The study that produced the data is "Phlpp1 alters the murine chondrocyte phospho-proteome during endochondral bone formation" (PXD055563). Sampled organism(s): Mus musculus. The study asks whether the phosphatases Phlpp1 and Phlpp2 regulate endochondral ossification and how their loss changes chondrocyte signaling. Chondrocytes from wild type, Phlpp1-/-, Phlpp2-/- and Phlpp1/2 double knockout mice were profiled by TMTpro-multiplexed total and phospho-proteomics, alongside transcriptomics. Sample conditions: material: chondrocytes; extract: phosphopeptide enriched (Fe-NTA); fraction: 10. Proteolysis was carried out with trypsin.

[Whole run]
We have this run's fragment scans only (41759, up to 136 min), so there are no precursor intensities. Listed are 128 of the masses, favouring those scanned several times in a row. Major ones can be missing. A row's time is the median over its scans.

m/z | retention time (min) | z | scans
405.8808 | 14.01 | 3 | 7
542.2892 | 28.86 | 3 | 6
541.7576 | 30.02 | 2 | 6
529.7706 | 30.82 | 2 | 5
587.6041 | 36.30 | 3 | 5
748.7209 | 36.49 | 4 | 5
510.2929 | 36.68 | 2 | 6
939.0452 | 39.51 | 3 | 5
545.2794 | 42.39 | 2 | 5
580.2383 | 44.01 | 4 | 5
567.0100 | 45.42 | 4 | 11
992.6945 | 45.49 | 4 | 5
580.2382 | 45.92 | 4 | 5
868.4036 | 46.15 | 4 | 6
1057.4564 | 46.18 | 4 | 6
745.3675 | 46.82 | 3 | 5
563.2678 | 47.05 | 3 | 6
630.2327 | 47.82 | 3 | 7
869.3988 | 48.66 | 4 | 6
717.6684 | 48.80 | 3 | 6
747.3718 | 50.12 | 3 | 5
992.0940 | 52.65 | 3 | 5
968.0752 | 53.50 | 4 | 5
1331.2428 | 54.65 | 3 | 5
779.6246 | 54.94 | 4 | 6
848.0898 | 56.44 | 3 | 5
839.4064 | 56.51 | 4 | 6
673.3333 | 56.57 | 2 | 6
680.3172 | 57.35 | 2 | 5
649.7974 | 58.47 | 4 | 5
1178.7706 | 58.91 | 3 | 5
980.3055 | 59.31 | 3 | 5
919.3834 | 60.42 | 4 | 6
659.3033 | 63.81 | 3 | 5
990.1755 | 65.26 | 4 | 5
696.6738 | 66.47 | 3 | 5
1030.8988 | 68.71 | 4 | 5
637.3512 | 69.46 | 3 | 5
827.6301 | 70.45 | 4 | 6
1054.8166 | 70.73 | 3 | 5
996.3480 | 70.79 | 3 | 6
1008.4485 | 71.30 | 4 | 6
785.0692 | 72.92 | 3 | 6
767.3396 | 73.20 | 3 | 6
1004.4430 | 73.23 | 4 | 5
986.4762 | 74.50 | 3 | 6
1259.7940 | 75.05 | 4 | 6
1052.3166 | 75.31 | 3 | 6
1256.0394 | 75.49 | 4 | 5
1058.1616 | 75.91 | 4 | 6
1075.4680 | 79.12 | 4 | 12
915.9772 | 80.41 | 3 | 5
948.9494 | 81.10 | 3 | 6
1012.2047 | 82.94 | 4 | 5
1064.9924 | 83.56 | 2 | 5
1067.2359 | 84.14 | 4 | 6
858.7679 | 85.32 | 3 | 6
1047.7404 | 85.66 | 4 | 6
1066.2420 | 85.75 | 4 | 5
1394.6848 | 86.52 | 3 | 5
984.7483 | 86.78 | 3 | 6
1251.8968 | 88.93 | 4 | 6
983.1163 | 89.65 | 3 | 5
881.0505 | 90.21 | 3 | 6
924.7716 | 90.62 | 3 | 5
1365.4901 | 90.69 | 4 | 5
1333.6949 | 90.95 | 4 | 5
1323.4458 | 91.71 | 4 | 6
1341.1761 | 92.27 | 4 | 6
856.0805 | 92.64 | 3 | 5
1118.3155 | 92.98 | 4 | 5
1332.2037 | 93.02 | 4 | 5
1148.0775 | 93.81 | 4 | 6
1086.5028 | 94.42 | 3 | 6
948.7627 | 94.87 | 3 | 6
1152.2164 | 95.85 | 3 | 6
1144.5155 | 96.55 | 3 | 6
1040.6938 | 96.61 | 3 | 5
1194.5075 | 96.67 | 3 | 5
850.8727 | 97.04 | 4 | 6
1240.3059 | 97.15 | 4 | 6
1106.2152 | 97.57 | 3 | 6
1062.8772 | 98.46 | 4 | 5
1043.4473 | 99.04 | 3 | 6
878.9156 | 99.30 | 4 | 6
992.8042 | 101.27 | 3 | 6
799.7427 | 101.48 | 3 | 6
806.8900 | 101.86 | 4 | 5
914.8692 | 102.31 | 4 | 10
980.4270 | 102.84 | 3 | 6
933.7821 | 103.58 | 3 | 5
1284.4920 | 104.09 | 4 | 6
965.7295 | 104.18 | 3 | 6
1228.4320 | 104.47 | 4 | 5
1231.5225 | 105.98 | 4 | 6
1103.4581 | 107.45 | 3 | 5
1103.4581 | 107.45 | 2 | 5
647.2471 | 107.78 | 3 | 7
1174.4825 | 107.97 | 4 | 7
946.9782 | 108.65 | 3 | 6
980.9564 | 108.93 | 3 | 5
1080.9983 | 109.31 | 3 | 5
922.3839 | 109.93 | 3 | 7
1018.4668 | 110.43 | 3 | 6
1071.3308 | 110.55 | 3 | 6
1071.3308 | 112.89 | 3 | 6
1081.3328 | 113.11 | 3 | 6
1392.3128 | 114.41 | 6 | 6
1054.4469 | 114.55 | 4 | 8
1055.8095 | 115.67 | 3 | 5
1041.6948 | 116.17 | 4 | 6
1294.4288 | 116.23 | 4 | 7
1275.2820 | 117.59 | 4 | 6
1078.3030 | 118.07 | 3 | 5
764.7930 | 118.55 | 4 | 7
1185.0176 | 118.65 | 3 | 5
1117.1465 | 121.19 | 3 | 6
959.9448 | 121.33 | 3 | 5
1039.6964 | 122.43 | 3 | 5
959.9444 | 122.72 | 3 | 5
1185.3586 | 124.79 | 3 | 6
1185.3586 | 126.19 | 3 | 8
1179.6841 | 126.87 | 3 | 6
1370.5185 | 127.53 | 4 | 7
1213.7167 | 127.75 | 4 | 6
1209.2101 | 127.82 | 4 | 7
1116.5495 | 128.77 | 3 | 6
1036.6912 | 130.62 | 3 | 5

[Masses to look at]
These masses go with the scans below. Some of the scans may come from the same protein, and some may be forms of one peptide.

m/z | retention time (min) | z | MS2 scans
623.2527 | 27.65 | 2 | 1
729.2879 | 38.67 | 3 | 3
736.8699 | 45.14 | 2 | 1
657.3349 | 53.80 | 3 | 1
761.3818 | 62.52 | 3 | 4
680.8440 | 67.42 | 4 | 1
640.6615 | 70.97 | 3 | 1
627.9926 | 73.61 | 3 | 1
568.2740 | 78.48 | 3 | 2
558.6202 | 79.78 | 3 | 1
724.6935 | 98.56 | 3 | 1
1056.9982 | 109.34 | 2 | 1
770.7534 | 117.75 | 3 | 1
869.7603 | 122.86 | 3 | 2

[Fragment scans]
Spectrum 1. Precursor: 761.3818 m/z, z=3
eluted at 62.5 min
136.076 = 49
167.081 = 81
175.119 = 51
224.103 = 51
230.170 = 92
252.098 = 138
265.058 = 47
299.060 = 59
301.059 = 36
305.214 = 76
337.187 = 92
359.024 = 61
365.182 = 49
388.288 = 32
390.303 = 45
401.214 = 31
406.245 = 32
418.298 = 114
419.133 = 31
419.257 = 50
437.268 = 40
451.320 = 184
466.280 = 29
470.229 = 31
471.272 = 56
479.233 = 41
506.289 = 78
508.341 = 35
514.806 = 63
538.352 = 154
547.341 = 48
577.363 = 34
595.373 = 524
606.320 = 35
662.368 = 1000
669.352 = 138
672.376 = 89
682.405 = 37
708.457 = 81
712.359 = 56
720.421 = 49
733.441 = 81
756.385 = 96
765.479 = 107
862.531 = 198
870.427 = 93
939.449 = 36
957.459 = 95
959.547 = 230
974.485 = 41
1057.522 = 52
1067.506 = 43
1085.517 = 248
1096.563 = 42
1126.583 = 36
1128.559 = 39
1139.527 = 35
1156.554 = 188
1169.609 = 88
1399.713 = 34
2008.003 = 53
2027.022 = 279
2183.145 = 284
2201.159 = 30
Peaks accounted for: y1 = 451.32 | y2 = 538.35 | y3 = 595.37 | y4 = 708.46 | y5 = 765.48 | y6 = 862.53 | y8 = 1126.58 | b1 = 419.26 | b2 = 506.29 | b3 = 669.35 | b4 = 756.39 | b5 = 870.43 | b6 = 957.46 | b7 = 1085.52 | b8 = 1156.55 | y3-H2O = 577.36 | y7-H3PO4++ = 466.28 | y8-H3PO4++ = 514.81 | b6-H2O = 939.45 | b7-H2O = 1067.51 | b8-NH3 = 1139.53 | a7 = 1057.52 | a8 = 1128.56 | int PS[Phospho]PG = 419.13 | imm Y = 136.08 | whole tag = 305.21
Call: [TMTpro]-NSYSNSQAPS[Phospho]PGLGSK[TMTpro] (99%)

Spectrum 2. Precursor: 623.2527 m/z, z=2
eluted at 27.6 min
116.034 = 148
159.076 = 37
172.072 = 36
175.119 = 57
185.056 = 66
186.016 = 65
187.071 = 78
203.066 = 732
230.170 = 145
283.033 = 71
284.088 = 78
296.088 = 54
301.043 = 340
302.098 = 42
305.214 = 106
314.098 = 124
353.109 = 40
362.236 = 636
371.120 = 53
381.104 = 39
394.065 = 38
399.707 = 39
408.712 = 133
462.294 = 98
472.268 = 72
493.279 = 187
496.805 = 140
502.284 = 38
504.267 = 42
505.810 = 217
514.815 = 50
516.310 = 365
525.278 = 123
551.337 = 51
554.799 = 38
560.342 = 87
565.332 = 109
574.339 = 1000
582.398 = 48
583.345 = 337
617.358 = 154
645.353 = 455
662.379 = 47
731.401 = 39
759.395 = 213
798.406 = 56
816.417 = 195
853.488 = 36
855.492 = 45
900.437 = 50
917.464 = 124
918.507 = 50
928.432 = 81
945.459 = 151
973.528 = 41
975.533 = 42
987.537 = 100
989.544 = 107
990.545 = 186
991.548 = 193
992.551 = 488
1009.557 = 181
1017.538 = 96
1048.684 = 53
Peaks accounted for: y1 = 186.02 | y2 = 301.04 | b1 = 362.24 | b3 = 516.31 | b4 = 645.35 | b5 = 759.40 | b6 = 816.42 | b7 = 945.46 | y2-H3PO4 = 203.07 | y2-H2O = 283.03 | b6-H2O = 798.41 | b7-NH3 = 928.43 | a4 = 617.36 | a5 = 731.40 | a7 = 917.46 | int GED-H2O = 284.09 | int GED = 302.10 | whole tag = 305.21
Call: [TMTpro]-GPGENGEDS[Phospho] (99%)

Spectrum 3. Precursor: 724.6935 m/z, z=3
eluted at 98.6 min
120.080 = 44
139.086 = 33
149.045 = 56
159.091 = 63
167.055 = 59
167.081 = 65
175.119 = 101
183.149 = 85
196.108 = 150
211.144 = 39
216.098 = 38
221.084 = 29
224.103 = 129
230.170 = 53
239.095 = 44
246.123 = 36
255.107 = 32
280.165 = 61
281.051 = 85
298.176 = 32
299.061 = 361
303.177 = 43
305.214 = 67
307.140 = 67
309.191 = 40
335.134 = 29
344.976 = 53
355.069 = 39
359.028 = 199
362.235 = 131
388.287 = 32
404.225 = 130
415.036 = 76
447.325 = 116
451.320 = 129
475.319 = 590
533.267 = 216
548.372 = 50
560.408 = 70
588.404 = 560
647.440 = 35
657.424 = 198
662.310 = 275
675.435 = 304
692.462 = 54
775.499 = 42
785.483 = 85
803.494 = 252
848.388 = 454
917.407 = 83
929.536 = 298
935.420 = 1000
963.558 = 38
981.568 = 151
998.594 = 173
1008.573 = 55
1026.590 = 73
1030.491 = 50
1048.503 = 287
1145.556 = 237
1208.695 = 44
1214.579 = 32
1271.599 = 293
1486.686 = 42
Peaks accounted for: y1 = 175.12 | y2 = 303.18 | y3 = 404.23 | y4 = 533.27 | y5 = 662.31 | y6 = 848.39 | y7 = 935.42 | y8 = 1048.50 | y9 = 1145.56 | b1 = 362.24 | b2 = 475.32 | b3 = 588.40 | b4 = 675.44 | b5 = 803.49 | y7-H2O = 917.41 | y8-H2O = 1030.49 | y10-H3PO4 = 1214.58 | y11-H3PO4 = 1271.60 | y13-H3PO4 = 1486.69 | b4-H2O = 657.42 | b5-H2O = 785.48 | b7-H3PO4 = 929.54 | b8-H3PO4 = 1026.59 | a2 = 447.33 | a3 = 560.41 | a4 = 647.44 | a5 = 775.50 | int PL-CO = 183.15 | int PL = 211.14 | int SQ = 216.10 | int PLS-H2O = 280.17 | int PLS = 298.18 | imm W = 159.09 | whole tag = 305.21
Call: [TMTpro]-GLLSQGS[Phospho]PLSWEETQR (99%)

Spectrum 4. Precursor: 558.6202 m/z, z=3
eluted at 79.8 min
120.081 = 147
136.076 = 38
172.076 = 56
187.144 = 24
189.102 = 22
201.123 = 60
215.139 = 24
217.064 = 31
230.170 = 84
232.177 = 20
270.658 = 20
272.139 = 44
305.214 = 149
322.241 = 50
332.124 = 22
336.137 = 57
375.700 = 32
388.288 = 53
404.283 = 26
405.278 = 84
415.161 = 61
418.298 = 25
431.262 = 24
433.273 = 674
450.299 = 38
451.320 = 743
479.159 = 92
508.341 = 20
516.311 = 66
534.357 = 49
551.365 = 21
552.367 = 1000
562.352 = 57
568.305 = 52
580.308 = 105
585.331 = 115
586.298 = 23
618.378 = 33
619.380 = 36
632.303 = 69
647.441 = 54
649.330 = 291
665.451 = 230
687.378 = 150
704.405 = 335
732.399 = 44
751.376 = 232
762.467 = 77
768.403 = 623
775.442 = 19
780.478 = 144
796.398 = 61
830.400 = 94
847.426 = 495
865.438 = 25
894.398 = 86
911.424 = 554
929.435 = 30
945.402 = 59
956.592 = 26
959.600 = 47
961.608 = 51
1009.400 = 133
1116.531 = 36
Peaks accounted for: y1 = 451.32 | y2 = 552.37 | y3 = 665.45 | y4 = 780.48 | b1 = 433.27 | b2 = 580.31 | b5 = 1009.40 | y2-H2O = 534.36 | y3-H2O = 647.44 | y4-H2O = 762.47 | b2-CH4SO = 516.31 | b3-H3PO4 = 649.33 | b4-H3PO4 = 796.40 | b5-H3PO4 = 911.42 | b5-CH4SO = 945.40 | a1 = 405.28 | int LT-CO = 187.14 | int LT = 215.14 | imm F = 120.08 | whole tag = 305.21
Call: [TMTpro]-QM[Oxidation]S[Phospho]FDLTK[TMTpro] (99%)

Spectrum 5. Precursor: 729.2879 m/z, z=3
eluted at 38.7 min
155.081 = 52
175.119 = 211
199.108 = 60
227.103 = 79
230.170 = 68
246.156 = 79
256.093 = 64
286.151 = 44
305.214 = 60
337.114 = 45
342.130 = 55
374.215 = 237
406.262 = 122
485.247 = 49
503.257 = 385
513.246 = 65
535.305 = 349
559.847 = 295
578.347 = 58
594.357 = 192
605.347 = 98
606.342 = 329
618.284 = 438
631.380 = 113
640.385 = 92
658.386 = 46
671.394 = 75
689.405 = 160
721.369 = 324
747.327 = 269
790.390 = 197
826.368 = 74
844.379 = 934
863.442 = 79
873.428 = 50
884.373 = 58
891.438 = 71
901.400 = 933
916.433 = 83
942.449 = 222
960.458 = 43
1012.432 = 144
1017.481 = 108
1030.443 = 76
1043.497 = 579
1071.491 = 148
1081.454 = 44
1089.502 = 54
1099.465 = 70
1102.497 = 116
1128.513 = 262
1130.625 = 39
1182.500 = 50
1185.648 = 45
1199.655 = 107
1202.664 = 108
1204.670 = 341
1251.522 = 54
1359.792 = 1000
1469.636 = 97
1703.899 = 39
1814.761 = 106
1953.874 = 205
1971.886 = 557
Peaks accounted for: y1 = 175.12 | y3 = 374.22 | y4 = 503.26 | y5 = 618.28 | y6 = 747.33 | y7 = 844.38 | y8 = 901.40 | y9 = 1030.44 | b1 = 406.26 | b2 = 535.31 | b3 = 606.34 | b4 = 721.37 | y2-NH3 = 286.15 | y4-H2O = 485.25 | y7-H2O = 826.37 | y8-NH3 = 884.37 | y9-H2O = 1012.43 | y10-H3PO4 = 1099.47 | b5-H3PO4 = 790.39 | b6-H3PO4 = 891.44 | a3 = 578.35 | int GP = 155.08 | int PE-CO = 199.11 | int PE = 227.10 | int PED = 342.13 | whole tag = 305.21
Call: [TMTpro]-TEADS[Phospho]TS[Phospho]EGPEDEAQR (85%); else [TMTpro]-TEADST[Phospho]S[Phospho]EGPEDEAQR (10%)

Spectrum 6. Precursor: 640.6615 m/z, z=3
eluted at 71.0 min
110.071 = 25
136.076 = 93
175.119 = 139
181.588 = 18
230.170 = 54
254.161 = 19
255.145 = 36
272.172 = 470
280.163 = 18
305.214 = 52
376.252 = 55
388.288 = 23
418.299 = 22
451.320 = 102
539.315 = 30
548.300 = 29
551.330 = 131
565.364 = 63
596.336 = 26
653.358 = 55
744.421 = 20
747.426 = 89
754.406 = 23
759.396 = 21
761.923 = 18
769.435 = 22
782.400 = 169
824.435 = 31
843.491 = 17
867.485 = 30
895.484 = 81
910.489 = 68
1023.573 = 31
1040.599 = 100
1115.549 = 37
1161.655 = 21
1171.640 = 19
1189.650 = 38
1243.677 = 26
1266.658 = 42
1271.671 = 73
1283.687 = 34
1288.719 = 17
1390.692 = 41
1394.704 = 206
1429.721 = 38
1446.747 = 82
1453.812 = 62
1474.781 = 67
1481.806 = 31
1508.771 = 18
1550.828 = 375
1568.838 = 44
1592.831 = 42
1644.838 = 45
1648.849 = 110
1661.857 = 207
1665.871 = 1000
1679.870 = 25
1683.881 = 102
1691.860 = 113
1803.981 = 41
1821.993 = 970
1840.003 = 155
Peaks accounted for: y1 = 175.12 | y2 = 272.17 | b1 = 376.25 | b2 = 539.32 | b3 = 596.34 | b4 = 653.36 | b5 = 782.40 | b6 = 895.48 | b9 = 1271.67 | b11 = 1481.81 | y2-H2O = 254.16 | y2-NH3 = 255.15 | y5-H3PO4 = 551.33 | y9-H3PO4 = 1040.60 | y12-H3PO4 = 1283.69 | y13-H3PO4 = 1446.75 | b12-H3PO4 = 1550.83 | a5 = 754.41 | a6 = 867.49 | a9 = 1243.68 | a11 = 1453.81 | imm Y = 136.08 | whole tag = 305.21
Call: [TMTpro]-AYGGELYGRPLS[Phospho]PR (99%)

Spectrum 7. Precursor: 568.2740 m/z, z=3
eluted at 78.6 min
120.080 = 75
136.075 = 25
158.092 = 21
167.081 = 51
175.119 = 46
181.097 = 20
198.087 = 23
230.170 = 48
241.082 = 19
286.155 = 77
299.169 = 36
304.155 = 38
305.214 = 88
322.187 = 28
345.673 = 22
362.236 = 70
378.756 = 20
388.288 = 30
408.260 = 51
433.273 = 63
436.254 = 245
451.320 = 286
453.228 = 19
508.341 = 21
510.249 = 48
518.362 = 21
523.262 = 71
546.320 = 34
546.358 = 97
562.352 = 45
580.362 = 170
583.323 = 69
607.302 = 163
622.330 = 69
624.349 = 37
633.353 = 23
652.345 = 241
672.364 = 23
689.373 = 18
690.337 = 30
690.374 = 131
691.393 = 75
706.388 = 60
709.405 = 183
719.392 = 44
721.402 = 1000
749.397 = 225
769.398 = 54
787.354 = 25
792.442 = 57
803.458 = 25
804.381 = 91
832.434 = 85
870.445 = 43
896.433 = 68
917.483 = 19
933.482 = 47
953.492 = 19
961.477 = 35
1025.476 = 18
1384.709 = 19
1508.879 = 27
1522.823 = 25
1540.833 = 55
Peaks accounted for: y1 = 451.32 | y2 = 580.36 | y3 = 709.41 | y5 = 953.49 | b1 = 436.25 | b2 = 583.32 | y2-H2O = 562.35 | y3-H2O = 691.39 | y4-CH4SO = 792.44 | b3-H3PO4 = 652.35 | b4-H3PO4 = 749.40 | b5-H3PO4 = 896.43 | b6-H3PO4 = 1025.48 | a1 = 408.26 | imm F = 120.08 | whole tag = 305.21
Call: [TMTpro]-MFS[Phospho]PM[Oxidation]EEK[TMTpro] (99%)

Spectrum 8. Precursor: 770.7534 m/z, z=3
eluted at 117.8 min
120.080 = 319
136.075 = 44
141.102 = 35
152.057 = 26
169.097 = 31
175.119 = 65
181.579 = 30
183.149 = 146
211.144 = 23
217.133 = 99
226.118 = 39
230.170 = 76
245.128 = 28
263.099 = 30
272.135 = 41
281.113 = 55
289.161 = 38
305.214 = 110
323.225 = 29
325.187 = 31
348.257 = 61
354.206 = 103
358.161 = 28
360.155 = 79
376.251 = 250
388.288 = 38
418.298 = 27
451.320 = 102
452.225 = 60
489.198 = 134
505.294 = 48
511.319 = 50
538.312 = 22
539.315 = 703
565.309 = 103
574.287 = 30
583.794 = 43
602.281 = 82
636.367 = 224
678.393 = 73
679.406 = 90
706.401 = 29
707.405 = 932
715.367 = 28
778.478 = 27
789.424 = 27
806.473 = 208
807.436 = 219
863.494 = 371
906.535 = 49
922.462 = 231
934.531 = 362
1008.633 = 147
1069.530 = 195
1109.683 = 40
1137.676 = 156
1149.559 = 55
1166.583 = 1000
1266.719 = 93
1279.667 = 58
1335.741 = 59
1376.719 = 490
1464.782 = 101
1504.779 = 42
Peaks accounted for: y1 = 175.12 | y2 = 289.16 | y3 = 452.23 | y4 = 565.31 | y5 = 678.39 | y6 = 807.44 | y7 = 922.46 | y8 = 1069.53 | y9 = 1166.58 | y9++ = 583.79 | y10 = 1279.67 | y11 = 1376.72 | y13 = 1504.78 | b1 = 376.25 | b2 = 539.32 | b3 = 636.37 | b4 = 707.41 | b5 = 806.47 | b6 = 863.49 | b7 = 934.53 | y2-NH3 = 272.14 | y6-H2O = 789.42 | y9-NH3 = 1149.56 | a1 = 348.26 | a2 = 511.32 | a4 = 679.41 | a5 = 778.48 | a7 = 906.54 | int PA-CO = 141.10 | int PA = 169.10 | int PI-CO = 183.15 | int PI = 211.14 | int PF-CO = 217.13 | int GAP = 226.12 | int PF = 245.13 | int PAVG = 325.19 | int DEI = 358.16 | int PFD = 360.16 | int PFDE = 489.20 | int PFDEI = 602.28 | int PFDEIL = 715.37 | imm F = 120.08 | imm Y = 136.08 | whole tag = 305.21
Call: [TMTpro]-AYPAVGAPIPFDEILYNR (99%)

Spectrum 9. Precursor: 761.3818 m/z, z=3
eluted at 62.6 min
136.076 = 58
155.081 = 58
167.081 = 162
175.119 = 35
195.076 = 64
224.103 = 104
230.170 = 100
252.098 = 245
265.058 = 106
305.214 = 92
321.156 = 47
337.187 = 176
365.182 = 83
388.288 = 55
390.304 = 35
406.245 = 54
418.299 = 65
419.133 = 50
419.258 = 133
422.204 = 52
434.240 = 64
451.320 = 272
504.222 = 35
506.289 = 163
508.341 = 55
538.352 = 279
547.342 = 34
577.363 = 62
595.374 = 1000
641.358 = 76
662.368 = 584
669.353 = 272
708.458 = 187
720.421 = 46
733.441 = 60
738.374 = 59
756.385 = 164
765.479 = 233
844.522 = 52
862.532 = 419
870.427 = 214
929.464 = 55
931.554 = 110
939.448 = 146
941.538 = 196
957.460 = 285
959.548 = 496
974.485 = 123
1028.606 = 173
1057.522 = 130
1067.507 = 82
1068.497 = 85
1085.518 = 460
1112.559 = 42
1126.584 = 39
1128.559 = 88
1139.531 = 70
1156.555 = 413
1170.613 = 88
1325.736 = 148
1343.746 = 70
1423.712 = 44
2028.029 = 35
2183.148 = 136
The same precursor as scan 1 and at about the same time. Recurring here: scan 1's b8, y1, y2, y3, y4, y5, y6 and y8.
Peaks accounted for: y1 = 451.32 | y2 = 538.35 | y3 = 595.37 | y4 = 708.46 | y5 = 765.48 | y6 = 862.53 | y8 = 1126.58 | b1 = 419.26 | b2 = 506.29 | b3 = 669.35 | b4 = 756.39 | b5 = 870.43 | b6 = 957.46 | b7 = 1085.52 | b8 = 1156.56 | y3-H2O = 577.36 | y6-H2O = 844.52 | y7-H3PO4 = 931.55 | y8-H3PO4 = 1028.61 | b4-H2O = 738.37 | b6-H2O = 939.45 | b7-H2O = 1067.51 | b7-NH3 = 1068.50 | b8-NH3 = 1139.53 | a3 = 641.36 | a6 = 929.46 | a7 = 1057.52 | a8 = 1128.56 | int PG = 155.08 | int PS[Phospho] = 265.06 | int PS[Phospho]PG = 419.13 | imm Y = 136.08 | whole tag = 305.21
Call: [TMTpro]-NSYSNSQAPS[Phospho]PGLGSK[TMTpro] (99%)

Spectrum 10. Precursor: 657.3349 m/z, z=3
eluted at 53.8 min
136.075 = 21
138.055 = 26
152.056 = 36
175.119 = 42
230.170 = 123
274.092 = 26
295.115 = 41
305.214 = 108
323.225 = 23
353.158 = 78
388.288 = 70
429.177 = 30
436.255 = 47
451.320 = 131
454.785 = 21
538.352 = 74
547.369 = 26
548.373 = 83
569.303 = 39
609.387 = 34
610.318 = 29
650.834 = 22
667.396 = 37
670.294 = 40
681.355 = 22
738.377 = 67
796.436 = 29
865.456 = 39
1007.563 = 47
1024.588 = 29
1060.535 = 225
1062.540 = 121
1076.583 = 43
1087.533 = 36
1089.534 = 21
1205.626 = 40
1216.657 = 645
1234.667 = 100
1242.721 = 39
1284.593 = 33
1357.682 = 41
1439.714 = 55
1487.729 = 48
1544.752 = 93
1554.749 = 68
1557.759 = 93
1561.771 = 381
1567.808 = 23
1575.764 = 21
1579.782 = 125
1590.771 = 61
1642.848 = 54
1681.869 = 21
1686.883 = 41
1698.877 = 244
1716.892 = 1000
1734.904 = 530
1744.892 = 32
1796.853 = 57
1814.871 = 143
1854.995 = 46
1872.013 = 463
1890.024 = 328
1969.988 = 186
Peaks accounted for: y1 = 451.32 | y2 = 538.35 | y3 = 667.40 | y4 = 796.44 | b1 = 436.26 | b3 = 610.32 | b4 = 681.36 | b5 = 738.38 | b7 = 1007.56 | y5-H3PO4 = 865.46 | b8-H3PO4 = 1076.58 | b9-H3PO4 = 1205.63 | prec = 1969.99 | whole tag = 305.21
Call: [TMTpro]-MSSAGIRS[Phospho]EESK[TMTpro] (90%)

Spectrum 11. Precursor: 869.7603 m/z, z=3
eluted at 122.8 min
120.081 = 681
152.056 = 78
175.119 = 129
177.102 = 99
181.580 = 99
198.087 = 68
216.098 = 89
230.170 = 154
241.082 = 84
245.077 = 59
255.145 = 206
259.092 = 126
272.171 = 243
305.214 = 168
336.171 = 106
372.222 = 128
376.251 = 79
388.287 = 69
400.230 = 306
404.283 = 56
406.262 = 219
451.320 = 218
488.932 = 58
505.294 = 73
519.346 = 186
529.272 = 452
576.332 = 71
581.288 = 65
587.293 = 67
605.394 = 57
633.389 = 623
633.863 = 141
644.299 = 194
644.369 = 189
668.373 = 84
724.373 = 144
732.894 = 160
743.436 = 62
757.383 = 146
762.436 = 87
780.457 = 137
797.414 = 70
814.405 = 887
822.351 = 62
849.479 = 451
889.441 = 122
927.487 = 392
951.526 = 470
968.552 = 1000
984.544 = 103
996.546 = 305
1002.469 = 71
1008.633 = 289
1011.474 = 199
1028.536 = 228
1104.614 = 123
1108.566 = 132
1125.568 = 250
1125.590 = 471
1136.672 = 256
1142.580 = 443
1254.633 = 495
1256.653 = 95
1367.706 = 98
Peaks accounted for: y1 = 175.12 | y2 = 272.17 | y4 = 400.23 | y5 = 529.27 | y6 = 644.30 | y7 = 757.38 | y8 = 814.41 | y9 = 927.49 | y10 = 1028.54 | y11 = 1142.58 | b1 = 406.26 | b2 = 519.35 | b3 = 633.39 | b4 = 780.46 | y2-NH3 = 255.15 | b5-H3PO4 = 849.48 | b6-H3PO4 = 996.55 | b7-H3PO4 = 1125.59 | b8-H3PO4 = 1254.63 | b9-H3PO4 = 1367.71 | a3 = 605.39 | int NT-H2O = 198.09 | int NT = 216.10 | int EE-H2O = 241.08 | int DE = 245.08 | int EE = 259.09 | imm F = 120.08 | whole tag = 305.21
Call: [TMTpro]-TLNFS[Phospho]FEELNTLGLDEGAPR (99%)

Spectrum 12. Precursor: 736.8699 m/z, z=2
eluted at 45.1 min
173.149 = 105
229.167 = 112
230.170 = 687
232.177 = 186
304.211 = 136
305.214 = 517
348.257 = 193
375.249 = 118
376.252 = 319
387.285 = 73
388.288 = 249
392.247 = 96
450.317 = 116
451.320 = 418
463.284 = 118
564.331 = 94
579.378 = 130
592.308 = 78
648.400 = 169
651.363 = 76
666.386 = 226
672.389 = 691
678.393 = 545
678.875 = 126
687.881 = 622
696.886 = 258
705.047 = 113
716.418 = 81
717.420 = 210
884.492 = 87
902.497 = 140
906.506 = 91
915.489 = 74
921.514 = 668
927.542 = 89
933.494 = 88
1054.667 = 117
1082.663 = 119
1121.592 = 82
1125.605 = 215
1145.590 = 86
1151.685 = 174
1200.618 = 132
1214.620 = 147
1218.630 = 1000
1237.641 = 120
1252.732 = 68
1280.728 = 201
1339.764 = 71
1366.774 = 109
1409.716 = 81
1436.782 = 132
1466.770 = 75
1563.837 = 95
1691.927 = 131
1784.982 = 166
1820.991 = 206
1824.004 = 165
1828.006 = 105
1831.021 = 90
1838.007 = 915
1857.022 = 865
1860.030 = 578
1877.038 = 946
Peaks accounted for: y1 = 451.32 | b1 = 392.25 | b3-H3PO4 = 592.31 | prec-H3PO4++ = 687.88 | whole tag = 305.21
Call: [TMTpro]-SMS[Phospho]SSGTK[TMTpro] (55%); else [TMTpro]-SMSSS[Phospho]GTK[TMTpro] (15%); else [TMTpro]-SMSS[Phospho]SGTK[TMTpro] (15%); else [TMTpro]-SMSSSGT[Phospho]K[TMTpro] (5%)

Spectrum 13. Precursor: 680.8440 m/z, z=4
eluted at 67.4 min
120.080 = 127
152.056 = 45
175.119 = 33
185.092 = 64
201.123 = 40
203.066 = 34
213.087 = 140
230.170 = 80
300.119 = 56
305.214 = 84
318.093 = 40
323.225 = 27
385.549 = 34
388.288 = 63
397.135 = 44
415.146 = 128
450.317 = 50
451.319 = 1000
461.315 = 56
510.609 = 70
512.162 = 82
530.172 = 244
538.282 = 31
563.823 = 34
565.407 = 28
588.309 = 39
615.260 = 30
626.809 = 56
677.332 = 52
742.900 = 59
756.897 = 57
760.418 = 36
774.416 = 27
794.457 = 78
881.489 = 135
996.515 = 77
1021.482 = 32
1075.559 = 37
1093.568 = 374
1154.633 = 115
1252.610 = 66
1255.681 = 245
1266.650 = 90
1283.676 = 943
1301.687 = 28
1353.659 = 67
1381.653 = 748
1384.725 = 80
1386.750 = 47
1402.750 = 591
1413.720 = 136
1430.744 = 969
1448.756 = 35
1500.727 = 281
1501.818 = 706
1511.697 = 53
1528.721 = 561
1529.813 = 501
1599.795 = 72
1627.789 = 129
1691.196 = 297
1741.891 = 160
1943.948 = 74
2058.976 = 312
Peaks accounted for: y1 = 451.32 | y4 = 794.46 | y5 = 881.49 | y6 = 996.52 | y7 = 1093.57 | b1 = 461.32 | b7 = 1252.61 | b7++ = 626.81 | b8 = 1381.65 | b9 = 1528.72 | b10 = 1627.79 | y7-H2O = 1075.56 | y7-H2O++ = 538.28 | y8-NH3++ = 588.31 | b7-H3PO4 = 1154.63 | b8-H3PO4 = 1283.68 | b9-H3PO4 = 1430.74 | b9-NH3 = 1511.70 | b10-H3PO4 = 1529.81 | b12-H3PO4 = 1741.89 | b14-H3PO4 = 1943.95 | b15-H3PO4 = 2058.98 | a8 = 1353.66 | a9 = 1500.73 | a10 = 1599.80 | int PD-CO = 185.09 | int DS = 203.07 | int PD = 213.09 | int PDS = 300.12 | int DSD = 318.09 | int PDSD = 415.15 | int PDSDD = 530.17 | imm F = 120.08 | whole tag = 305.21
Call: [TMTpro]-RPS[Phospho]RNQEEFVPDSDDIK[TMTpro] (99%)

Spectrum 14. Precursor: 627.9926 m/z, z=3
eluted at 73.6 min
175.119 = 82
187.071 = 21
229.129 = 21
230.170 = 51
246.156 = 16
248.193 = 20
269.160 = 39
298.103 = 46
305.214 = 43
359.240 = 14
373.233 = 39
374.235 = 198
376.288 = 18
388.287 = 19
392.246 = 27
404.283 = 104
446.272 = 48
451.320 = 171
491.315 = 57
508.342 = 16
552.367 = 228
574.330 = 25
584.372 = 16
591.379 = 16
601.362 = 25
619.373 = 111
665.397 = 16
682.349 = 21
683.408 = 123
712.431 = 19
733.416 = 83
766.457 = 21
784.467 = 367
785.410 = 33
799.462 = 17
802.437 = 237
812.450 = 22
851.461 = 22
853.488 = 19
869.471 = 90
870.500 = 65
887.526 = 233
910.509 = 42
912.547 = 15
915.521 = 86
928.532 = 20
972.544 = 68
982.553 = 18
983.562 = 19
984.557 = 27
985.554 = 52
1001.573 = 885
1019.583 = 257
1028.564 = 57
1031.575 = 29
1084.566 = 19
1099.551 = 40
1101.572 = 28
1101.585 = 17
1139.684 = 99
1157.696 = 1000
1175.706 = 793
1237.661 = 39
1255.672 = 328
Peaks accounted for: y1 = 451.32 | y2 = 552.37 | y3 = 683.41 | y4 = 812.45 | y5 = 869.47 | y6 = 982.55 | b1 = 404.28 | b2 = 491.32 | b3 = 619.37 | b4 = 733.42 | y3-H2O = 665.40 | y5-H2O = 851.46 | b3-H2O = 601.36 | b5-H3PO4 = 802.44 | b6-H3PO4 = 915.52 | b7-H3PO4 = 972.54 | b8-H3PO4 = 1101.59 | a1 = 376.29 | a3 = 591.38 | whole tag = 305.21 | y6 iso1 = 983.56
Call: [TMTpro]-VSQNS[Phospho]LGEMTK[TMTpro] (99%)

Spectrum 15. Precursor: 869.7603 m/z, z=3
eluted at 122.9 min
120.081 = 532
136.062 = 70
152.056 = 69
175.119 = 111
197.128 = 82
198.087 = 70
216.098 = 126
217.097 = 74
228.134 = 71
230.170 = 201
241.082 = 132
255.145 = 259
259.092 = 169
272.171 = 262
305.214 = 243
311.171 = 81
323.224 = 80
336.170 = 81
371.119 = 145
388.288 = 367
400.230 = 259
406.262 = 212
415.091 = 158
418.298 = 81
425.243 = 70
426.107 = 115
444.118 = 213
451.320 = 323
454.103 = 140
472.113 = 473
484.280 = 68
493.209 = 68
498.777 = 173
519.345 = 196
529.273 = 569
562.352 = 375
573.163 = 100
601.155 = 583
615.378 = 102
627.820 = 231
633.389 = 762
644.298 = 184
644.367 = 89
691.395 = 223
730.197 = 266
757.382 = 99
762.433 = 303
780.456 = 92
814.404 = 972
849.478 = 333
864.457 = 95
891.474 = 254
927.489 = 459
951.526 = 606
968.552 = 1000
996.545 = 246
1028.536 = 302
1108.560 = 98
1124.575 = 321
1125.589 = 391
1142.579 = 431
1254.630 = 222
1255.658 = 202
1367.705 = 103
The same precursor as scan 11 and at about the same time. Recurring here: that scan's y4, y5, y6, y7, y8, y9, y10 and y11.
Peaks accounted for: y1 = 175.12 | y2 = 272.17 | y4 = 400.23 | y5 = 529.27 | y6 = 644.30 | y7 = 757.38 | y8 = 814.40 | y9 = 927.49 | y10 = 1028.54 | y11 = 1142.58 | y12 = 1255.66 | b1 = 406.26 | b2 = 519.35 | b3 = 633.39 | b4 = 780.46 | y2-NH3 = 255.15 | y11-H2O = 1124.58 | b3-H2O = 615.38 | b5-H3PO4 = 849.48 | b6-H3PO4 = 996.55 | b7-H3PO4 = 1125.59 | b8-H3PO4 = 1254.63 | b9-H3PO4 = 1367.71 | int NT-H2O = 198.09 | int NT = 216.10 | int LN = 228.13 | int EE-H2O = 241.08 | int EE = 259.09 | int S[Phospho]FE-H2O = 426.11 | int S[Phospho]FE = 444.12 | int S[Phospho]FEE = 573.16 | imm F = 120.08 | whole tag = 305.21
Call: [TMTpro]-TLNFS[Phospho]FEELNTLGLDEGAPR (99%)

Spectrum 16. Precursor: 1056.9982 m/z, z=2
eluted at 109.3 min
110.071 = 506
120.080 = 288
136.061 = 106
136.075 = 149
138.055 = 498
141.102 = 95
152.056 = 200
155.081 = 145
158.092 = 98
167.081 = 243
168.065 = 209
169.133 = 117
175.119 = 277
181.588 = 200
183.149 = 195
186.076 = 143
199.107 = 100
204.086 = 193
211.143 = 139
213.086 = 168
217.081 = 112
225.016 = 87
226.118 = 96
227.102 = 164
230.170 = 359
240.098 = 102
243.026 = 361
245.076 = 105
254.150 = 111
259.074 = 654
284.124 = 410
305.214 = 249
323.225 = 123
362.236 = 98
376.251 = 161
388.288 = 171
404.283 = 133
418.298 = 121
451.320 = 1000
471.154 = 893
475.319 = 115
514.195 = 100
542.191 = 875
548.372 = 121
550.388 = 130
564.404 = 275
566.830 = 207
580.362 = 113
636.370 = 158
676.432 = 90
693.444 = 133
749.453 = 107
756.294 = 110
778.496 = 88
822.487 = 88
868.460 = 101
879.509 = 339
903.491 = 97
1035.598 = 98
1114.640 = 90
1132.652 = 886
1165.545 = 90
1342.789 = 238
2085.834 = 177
Peaks accounted for: y1 = 451.32 | y2 = 564.40 | y3 = 693.44 | y4 = 822.49 | y5 = 879.51 | y7 = 1035.60 | y8 = 1132.65 | y8++ = 566.83 | y10 = 1342.79 | y8-H2O = 1114.64 | b2-H3PO4 = 259.07 | b4-H3PO4 = 471.15 | b5-H3PO4 = 542.19 | int PG = 155.08 | int PL-CO = 183.15 | int PL = 211.14 | int PD = 213.09 | int PGV = 254.15 | int PDA = 284.12 | whole tag = 305.21
Call: [Acetyl]-S[Phospho]M[Oxidation]PDAMPLPGVGEELK[TMTpro] (99%)

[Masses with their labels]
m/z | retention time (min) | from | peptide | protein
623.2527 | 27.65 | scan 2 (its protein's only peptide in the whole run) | [TMTpro]-GPGENGEDS[Phospho] | Twf2 (rests on one peptide)
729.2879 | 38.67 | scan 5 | [TMTpro]-TEADS[Phospho]TS[Phospho]EGPEDEAQR (site uncertain) | Inf2
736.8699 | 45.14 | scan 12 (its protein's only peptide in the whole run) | [TMTpro]-SMS[Phospho]SSGTK[TMTpro] (site uncertain) | Eif2ak3 (rests on one peptide)
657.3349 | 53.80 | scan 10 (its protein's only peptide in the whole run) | [TMTpro]-MSSAGIRS[Phospho]EESK[TMTpro] | Dmp1 (rests on one peptide)
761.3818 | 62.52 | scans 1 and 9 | [TMTpro]-NSYSNSQAPS[Phospho]PGLGSK[TMTpro] | Aff4
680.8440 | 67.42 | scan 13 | [TMTpro]-RPS[Phospho]RNQEEFVPDSDDIK[TMTpro] | Inf2
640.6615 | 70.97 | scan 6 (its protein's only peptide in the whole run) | [TMTpro]-AYGGELYGRPLS[Phospho]PR | Tbkbp1 (rests on one peptide)
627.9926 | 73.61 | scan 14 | [TMTpro]-VSQNS[Phospho]LGEMTK[TMTpro] | Kidins220
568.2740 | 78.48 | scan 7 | [TMTpro]-MFS[Phospho]PM[Oxidation]EEK[TMTpro] | Aff4
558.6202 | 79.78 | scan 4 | [TMTpro]-QM[Oxidation]S[Phospho]FDLTK[TMTpro] | Kidins220
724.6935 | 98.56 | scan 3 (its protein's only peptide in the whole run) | [TMTpro]-GLLSQGS[Phospho]PLSWEETQR | Gclc (rests on one peptide)
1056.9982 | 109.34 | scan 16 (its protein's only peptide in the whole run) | [Acetyl]-S[Phospho]M[Oxidation]PDAMPLPGVGEELK[TMTpro] | Ahcyl1 (rests on one peptide)
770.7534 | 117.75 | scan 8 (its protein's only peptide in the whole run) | [TMTpro]-AYPAVGAPIPFDEILYNR | Col10a1 (rests on one peptide)
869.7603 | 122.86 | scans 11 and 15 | [TMTpro]-TLNFS[Phospho]FEELNTLGLDEGAPR | Kidins220

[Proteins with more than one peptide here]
- Scans 1, 7 and 9: 2 peptides of AF4/FMR2 family member 4 (Aff4, Q9ESC8). These scans cover residues 687-694 and 1031-1046 of its 1160 residues.
- Scans 4, 11, 14 and 15: 3 peptides of Kinase D-interacting substrate of 220 kDa (Kidins220, E9Q9B7). These scans cover residues 881-891, 916-923 and 1348-1367 of its 1793 residues.
- Scans 5 and 13: 2 peptides of Inverted formin-2 (Inf2, Q0GNC1). These scans cover residues 1168-1183 and 1249-1265 of its 1273 residues.